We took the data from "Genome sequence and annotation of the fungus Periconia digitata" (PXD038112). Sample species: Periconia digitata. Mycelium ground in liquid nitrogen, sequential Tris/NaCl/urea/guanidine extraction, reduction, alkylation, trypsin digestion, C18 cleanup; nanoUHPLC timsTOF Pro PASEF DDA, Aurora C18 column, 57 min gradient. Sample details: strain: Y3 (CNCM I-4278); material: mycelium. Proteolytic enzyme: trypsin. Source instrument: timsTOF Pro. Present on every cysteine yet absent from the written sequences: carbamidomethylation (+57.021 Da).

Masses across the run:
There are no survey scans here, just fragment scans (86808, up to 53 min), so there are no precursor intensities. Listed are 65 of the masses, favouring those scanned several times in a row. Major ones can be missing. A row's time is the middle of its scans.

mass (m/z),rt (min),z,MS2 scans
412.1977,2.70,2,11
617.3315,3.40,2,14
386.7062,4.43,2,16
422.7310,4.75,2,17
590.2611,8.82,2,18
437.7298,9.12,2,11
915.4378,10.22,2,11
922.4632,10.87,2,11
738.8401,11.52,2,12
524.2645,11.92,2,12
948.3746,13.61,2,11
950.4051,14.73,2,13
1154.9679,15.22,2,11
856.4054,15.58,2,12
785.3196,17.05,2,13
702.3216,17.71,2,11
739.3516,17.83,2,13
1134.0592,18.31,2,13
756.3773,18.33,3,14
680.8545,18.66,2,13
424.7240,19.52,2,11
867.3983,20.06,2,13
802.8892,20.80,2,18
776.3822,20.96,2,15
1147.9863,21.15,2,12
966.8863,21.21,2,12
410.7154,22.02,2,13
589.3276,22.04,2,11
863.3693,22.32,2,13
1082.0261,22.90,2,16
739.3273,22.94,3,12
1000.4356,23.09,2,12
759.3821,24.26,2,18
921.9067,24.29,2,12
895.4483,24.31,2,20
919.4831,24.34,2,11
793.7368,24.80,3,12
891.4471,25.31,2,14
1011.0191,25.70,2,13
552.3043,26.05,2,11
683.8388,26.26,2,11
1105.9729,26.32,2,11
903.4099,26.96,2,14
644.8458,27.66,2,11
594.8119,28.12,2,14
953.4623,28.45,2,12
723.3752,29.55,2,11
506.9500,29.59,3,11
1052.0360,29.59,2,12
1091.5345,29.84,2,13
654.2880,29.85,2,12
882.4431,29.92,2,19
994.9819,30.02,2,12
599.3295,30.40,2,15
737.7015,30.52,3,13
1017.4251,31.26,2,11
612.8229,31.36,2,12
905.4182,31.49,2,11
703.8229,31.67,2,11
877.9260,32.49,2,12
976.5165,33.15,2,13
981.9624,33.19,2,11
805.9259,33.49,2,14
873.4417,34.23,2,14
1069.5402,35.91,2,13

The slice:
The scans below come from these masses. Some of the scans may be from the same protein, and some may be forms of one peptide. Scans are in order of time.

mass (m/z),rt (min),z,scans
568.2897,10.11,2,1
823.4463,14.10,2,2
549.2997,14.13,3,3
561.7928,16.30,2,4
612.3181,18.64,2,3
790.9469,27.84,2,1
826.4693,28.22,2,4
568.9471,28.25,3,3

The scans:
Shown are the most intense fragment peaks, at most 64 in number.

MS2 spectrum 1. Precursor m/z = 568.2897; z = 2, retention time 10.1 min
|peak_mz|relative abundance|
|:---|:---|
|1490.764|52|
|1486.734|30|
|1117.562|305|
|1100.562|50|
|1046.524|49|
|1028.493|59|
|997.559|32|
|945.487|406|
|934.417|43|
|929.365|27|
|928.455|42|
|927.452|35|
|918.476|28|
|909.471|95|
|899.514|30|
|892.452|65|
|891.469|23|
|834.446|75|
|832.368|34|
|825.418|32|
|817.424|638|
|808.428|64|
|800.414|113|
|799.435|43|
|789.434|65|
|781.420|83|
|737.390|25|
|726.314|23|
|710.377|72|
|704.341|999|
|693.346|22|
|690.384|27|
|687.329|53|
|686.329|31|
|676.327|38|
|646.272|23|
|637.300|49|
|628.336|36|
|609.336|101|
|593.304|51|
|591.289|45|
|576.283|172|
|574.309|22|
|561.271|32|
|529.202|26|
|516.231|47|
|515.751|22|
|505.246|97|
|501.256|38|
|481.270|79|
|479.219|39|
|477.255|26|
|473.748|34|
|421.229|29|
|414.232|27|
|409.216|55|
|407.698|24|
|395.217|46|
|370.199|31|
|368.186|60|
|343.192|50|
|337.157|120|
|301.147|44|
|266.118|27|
Interpreted peaks: b7 = 704.34; b8 = 817.42; b9 = 945.49; b6 = 576.28; b3 = 337.16; b5 = 505.25; y9-H2O = 909.47; y8-H2O = 781.42; internal-PAAQI = 481.27; a8 = 789.43; b8++ = 409.22; internal-IQT = 343.19; b10 = 1046.52; y3-H2O = 301.15; y8 = 799.44; b9-NH3 = 928.46; b7-H2O = 686.33; y4-H2O = 414.23; a5 = 477.26
Peptide call: AHQPAAQIQTA
Confidence in the match: very strong, 99%

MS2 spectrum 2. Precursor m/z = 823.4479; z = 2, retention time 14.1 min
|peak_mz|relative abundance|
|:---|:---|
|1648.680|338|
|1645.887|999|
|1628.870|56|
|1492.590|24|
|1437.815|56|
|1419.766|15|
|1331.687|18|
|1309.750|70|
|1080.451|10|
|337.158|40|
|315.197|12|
Interpreted peaks: p = 1645.89; y13 = 1309.75; y14 = 1437.82; b3 = 337.16; b13 = 1331.69; y14-H2O = 1419.77; y3 = 315.20
Peptide call: AHQPAAQIQTATIPAK
Confidence in the match: weak, 60%
Other contenders: something unlisted - weak, 40%

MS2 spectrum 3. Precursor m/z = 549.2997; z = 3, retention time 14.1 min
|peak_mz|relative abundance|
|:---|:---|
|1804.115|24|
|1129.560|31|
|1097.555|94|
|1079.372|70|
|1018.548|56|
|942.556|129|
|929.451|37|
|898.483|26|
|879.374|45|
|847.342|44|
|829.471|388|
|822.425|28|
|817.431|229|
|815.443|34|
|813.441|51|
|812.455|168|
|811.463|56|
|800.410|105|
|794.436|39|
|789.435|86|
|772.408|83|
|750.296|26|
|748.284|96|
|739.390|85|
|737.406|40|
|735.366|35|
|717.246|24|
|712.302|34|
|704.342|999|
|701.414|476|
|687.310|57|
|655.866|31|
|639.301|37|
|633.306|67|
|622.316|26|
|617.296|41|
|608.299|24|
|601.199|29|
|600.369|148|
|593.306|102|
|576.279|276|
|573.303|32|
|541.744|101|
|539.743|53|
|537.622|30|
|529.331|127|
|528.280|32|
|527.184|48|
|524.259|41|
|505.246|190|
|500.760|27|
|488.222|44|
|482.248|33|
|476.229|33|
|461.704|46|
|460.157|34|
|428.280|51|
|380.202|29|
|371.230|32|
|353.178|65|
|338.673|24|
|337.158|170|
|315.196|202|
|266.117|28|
Against scan 1, this peptide measures about 510.31 Da heavier. The peaks in common include that scan's b3, b5, b6, b7 and b8.
Interpreted peaks: b7 = 704.34; y7 = 701.41; y8 = 829.47; b6 = 576.28; b8 = 817.43; y3 = 315.20; b5 = 505.25; b3 = 337.16; y8-NH3 = 812.46; y6 = 600.37; y9 = 942.56; y5 = 529.33; b8-NH3 = 800.41; a8 = 789.44; b7-NH3 = 687.31; y8-H2O = 811.46; y4 = 428.28; b5-NH3 = 488.22
Peptide call: AHQPAAQIQTATIPAK
Confidence in the match: very strong, 99%

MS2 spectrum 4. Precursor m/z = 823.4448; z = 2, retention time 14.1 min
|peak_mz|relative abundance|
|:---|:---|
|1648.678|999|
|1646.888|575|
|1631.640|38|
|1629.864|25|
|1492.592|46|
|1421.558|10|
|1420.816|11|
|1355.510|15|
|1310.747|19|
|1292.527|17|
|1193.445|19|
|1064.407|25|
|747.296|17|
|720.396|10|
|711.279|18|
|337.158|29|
Interpreted peaks: b3 = 337.16
Peptide call: AHQPAAQIQTATIPAK
Confidence in the match: weak, 60%
Other contenders: something unlisted - weak, 40%

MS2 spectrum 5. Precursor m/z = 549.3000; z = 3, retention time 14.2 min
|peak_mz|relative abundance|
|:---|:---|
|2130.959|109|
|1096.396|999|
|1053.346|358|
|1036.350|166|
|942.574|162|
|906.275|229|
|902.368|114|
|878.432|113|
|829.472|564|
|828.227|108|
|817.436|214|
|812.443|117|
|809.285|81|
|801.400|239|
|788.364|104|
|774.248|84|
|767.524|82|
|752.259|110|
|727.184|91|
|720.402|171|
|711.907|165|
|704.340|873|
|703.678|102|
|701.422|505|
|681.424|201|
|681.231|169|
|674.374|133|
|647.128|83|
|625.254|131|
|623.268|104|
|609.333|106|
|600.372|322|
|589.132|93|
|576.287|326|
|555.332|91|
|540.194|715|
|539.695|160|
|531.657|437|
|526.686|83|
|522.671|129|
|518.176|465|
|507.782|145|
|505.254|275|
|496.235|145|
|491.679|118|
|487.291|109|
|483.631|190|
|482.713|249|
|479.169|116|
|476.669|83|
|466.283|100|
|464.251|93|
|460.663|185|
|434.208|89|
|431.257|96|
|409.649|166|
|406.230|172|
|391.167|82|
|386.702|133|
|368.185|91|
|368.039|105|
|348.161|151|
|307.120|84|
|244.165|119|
Same precursor as scan 3 and at about the same time. Recurring here: that scan's b5, b6, b7, b8, y6, y7, y8 and y9.
Interpreted peaks: b7 = 704.34; y8 = 829.47; y7 = 701.42; b6 = 576.29; y6 = 600.37; b5 = 505.25; b8 = 817.44; y8-H2O++ = 406.23; y9 = 942.57; y8-NH3 = 812.44; internal-PAAQIQ = 609.33; b9-H2O++ = 464.25; b4 = 434.21
Peptide call: AHQPAAQIQTATIPAK
Confidence in the match: strong, 90%

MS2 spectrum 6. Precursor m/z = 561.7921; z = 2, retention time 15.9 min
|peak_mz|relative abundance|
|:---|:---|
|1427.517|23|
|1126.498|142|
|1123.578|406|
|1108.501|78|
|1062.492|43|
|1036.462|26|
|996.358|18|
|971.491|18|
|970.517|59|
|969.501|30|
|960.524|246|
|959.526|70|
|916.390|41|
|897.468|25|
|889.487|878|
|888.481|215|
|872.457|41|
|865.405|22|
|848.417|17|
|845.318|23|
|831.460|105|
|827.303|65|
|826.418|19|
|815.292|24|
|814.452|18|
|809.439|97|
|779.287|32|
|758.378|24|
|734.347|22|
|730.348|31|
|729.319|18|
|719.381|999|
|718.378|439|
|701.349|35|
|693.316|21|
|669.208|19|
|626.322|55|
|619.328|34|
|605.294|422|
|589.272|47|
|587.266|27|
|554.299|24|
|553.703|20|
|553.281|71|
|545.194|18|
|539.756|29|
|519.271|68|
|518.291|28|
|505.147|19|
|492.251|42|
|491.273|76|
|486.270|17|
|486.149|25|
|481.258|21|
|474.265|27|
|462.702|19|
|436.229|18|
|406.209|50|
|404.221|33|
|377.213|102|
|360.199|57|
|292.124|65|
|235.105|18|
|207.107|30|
Interpreted peaks: y7 = 718.38; y6 = 605.29; y9 = 888.48; y8 = 831.46; p-NH3++ = 553.28; y10 = 959.53; b3 = 292.12; b7-H2O = 701.35; y4 = 404.22; b5 = 518.29; b2 = 235.11; y9-NH3++ = 436.23
Peptide call: YAGIINSTAGR
Confidence in the match: very strong, 99%

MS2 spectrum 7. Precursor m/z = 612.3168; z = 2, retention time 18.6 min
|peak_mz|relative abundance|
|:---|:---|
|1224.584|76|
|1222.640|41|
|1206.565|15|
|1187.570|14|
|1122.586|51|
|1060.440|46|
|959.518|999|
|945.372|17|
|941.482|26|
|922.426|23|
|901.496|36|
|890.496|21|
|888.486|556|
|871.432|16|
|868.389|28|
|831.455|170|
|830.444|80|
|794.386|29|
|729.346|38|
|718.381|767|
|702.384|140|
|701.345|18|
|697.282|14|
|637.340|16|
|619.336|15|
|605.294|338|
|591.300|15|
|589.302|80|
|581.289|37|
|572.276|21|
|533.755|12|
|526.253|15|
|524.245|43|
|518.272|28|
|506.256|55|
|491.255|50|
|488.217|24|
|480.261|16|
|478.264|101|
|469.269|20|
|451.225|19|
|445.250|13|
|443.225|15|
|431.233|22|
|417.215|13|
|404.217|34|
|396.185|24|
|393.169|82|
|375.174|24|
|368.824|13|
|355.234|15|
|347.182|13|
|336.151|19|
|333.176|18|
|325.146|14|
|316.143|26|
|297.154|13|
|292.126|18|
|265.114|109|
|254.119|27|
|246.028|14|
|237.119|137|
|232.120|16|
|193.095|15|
Against scan 6, this peptide measures about 101.05 Da heavier. Recurring here: scan 6's y4, y6, y7, y8, y9 and y10. Shifted by that mass: that scan's b2 to 336.15 (b3 here), b3 to 393.17 (b4 here), b5 to 619.34 (b6 here).
Interpreted peaks: y10 = 959.52; y7 = 718.38; y9 = 888.49; y6 = 605.29; y8 = 831.46; a2 = 237.12; b2 = 265.11; a5 = 478.26; b4 = 393.17; b5 = 506.26; y11 = 1122.59; y5 = 491.26; y4 = 404.22; b3 = 336.15; y7-NH3 = 701.35; internal-YAG = 292.13; y10++ = 480.26; b6 = 619.34
Peptide call: TYAGIINSTAGR
Confidence in the match: very strong, 99%

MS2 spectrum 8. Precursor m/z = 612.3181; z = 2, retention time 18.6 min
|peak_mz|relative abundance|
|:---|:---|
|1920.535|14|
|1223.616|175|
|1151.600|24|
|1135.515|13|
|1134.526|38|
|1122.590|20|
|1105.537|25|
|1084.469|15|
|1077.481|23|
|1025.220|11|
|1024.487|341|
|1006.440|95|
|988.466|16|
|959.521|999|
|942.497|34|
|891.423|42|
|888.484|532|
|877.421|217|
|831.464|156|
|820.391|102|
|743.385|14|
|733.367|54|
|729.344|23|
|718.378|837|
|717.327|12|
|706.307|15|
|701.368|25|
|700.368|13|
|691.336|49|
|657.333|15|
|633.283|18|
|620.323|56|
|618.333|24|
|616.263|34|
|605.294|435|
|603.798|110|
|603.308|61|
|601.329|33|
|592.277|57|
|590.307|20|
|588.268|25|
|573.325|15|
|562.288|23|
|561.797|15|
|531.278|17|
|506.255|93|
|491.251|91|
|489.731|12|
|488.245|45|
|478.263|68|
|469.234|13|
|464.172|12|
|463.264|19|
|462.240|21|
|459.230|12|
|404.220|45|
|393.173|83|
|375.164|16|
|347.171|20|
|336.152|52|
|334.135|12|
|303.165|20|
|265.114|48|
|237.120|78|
Same precursor as scan 7 and at about the same time. Shared peaks include that scan's y4, y5, y6, y7, y8, y9, y10 and y11.
Interpreted peaks: y10 = 959.52; y7 = 718.38; y9 = 888.48; y6 = 605.29; y8 = 831.46; p-NH3++ = 603.80; b5 = 506.26; y5 = 491.25; b4 = 393.17; a2 = 237.12; a5 = 478.26; p-H2O++ = 603.31; b7 = 733.37; b3 = 336.15; b2 = 265.11; y4 = 404.22; b5-H2O = 488.25; y10-NH3 = 942.50; b6-H2O = 601.33; y11-NH3 = 1105.54; y6-NH3 = 588.27; y11 = 1122.59; b4-H2O = 375.16; y11++ = 561.80; y7-H2O = 700.37
Peptide call: TYAGIINSTAGR
Confidence in the match: very strong, 99%
Another precursor seems to contribute: FADAEVQADMK [z=2] - b3 = 334.14; b6 = 633.28; y6 = 691.34; y9 = 1006.44; y10 = 1077.48

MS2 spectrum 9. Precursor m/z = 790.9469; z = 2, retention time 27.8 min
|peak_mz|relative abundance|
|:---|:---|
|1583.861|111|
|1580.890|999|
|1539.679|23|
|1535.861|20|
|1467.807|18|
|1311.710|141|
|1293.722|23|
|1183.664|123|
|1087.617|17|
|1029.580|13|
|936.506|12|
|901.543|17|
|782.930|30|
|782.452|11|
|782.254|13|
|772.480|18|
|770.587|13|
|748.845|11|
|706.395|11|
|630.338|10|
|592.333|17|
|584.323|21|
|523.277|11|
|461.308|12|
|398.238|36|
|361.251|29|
Interpreted peaks: p = 1580.89; y13 = 1311.71; y12 = 1183.66; b4 = 398.24; y3 = 361.25; y13-H2O = 1293.72; y15 = 1467.81; y8 = 772.48; y9 = 901.54; y12++ = 592.33; y10 = 1029.58; p-NH3++ = 782.45
Peptide call: IGVQPGQEGGVVVLTK
Confidence in the match: strong, 90%

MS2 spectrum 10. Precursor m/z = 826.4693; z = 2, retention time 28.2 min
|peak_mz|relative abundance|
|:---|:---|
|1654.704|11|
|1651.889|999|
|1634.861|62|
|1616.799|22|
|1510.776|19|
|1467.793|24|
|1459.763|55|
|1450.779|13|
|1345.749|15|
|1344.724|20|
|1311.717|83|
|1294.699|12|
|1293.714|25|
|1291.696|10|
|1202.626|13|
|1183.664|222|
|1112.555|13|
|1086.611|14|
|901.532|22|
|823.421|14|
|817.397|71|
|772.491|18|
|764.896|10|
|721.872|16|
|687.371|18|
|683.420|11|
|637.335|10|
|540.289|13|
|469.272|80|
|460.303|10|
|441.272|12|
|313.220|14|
Compared with scan 9, this peptide measures about 71.04 Da heavier. The peaks in common include scan 9's y8, y9, y12 and y13. Moved by the same mass: that scan's b4 to 469.27 (b5 here).
Interpreted peaks: y12 = 1183.66; y13 = 1311.72; b5 = 469.27; y13-H2O = 1293.71; y9 = 901.53; y8 = 772.49; y11 = 1086.61; y15-NH3 = 1450.78; y13-NH3 = 1294.70; b14 = 1291.70
Peptide call: AIGVQPGQEGGVVVLTK
Confidence in the match: strong, 90%

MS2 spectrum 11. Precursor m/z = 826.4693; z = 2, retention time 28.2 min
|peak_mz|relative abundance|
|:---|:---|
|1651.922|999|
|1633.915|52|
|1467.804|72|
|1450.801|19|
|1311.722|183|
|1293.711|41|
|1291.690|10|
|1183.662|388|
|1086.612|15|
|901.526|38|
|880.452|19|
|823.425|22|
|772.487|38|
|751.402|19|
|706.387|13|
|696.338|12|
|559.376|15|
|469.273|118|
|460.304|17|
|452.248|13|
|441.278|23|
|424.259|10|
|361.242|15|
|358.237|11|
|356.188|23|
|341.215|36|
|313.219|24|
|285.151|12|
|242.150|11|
Same precursor as scan 10 and at about the same time. The peaks in common include that scan's b5, b14, y8, y9, y11, y12 and y13.
Interpreted peaks: p = 1651.92; y12 = 1183.66; y13 = 1311.72; b5 = 469.27; y15 = 1467.80; y13-H2O = 1293.71; y9 = 901.53; y8 = 772.49; b4 = 341.22; a4 = 313.22; a5 = 441.28; b9 = 880.45; b8 = 751.40; y4 = 460.30; y11 = 1086.61; y3 = 361.24; y5 = 559.38; b5-NH3 = 452.25; internal-GVQ = 285.15; b3 = 242.15; b14 = 1291.69
Peptide call: AIGVQPGQEGGVVVLTK
Confidence in the match: very strong, 99%

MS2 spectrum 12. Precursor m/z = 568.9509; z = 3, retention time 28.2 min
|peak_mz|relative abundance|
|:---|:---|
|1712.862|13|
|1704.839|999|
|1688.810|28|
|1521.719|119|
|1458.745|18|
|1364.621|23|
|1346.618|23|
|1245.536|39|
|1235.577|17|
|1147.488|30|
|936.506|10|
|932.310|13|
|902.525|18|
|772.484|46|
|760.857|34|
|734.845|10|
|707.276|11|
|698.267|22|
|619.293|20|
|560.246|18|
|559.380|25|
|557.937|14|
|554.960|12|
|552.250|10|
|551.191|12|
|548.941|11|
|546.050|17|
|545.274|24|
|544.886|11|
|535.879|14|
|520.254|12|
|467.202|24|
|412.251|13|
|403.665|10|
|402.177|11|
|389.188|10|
Interpreted peaks: p = 1704.84; y8 = 772.48; b13 = 1245.54; y15++ = 760.86; y5 = 559.38; y13-H2O = 1346.62; y13 = 1364.62
Peptide call: AIGVQPGQEGGVVVLTK plus an iron(III) ion in place of three protons (+52.911 Da), site not determined
Confidence in the match: weak, 40%
Other contenders: something unlisted - weak, 60%

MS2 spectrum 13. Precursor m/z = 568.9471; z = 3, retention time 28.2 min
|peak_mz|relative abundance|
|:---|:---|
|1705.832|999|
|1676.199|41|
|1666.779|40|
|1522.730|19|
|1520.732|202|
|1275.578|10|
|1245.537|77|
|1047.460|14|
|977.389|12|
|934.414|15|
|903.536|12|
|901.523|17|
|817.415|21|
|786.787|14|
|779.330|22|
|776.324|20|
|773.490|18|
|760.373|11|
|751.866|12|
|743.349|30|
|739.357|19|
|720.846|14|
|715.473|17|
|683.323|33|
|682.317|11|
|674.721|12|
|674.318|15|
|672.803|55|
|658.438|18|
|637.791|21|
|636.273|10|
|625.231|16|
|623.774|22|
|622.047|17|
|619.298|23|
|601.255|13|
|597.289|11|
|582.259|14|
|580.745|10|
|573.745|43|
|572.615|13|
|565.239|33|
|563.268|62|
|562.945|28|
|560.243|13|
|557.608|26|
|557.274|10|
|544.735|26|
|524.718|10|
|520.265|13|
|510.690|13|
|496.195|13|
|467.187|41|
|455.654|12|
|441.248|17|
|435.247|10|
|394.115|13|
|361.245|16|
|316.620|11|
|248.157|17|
Interpreted peaks: y15 = 1520.73; b13 = 1245.54; p-NH3+++ = 563.27; p-H2O+++ = 562.95; y16++ = 817.42; y6 = 658.44; y7 = 715.47; y2 = 248.16; y3 = 361.25; y13-NH3++ = 674.32; y15-H2O++ = 751.87
Peptide call: AIGVQPGQEGGVVVLTK and an iron(III) ion in place of three protons (+52.911 Da), position not fixed by the fragments
Confidence in the match: weak, 40%
Other contenders: something unlisted - weak, 60%

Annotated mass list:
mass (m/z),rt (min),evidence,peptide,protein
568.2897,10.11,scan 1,AHQPAAQIQTA,Ribosomal eL28/Mak16 domain-containing protein (A0A9W4XIS7)
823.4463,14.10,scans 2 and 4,AHQPAAQIQTATIPAK (uncertain),"Ribosomal eL28/Mak16 domain-containing protein (A0A9W4XIS7), if the peptide is right"
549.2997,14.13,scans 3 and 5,AHQPAAQIQTATIPAK,Ribosomal eL28/Mak16 domain-containing protein (A0A9W4XIS7)
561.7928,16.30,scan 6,YAGIINSTAGR,Ribosomal eL28/Mak16 domain-containing protein (A0A9W4XIS7)
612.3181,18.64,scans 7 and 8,TYAGIINSTAGR,Ribosomal eL28/Mak16 domain-containing protein (A0A9W4XIS7)
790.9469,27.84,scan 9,IGVQPGQEGGVVVLTK,Ribosomal eL28/Mak16 domain-containing protein (A0A9W4XIS7)
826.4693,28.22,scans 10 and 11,AIGVQPGQEGGVVVLTK,Ribosomal eL28/Mak16 domain-containing protein (A0A9W4XIS7)
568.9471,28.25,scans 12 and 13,AIGVQPGQEGGVVVLTK + an iron(III) ion in place of three protons (+52.911 Da) (site open) (only a guess),"Ribosomal eL28/Mak16 domain-containing protein (A0A9W4XIS7), if the peptide is right"

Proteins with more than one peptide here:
- Scans 1, 3, 5, 6, 7, 8, 9, 10 and 11: 6 peptides of Ribosomal eL28/Mak16 domain-containing protein (PDIGIT_LOCUS6540, A0A9W4XIS7). These scans cover residues 84-100, 105-120 and 126-137 of its 180 residues. Scans 2, 4, 12 and 13 may belong here too.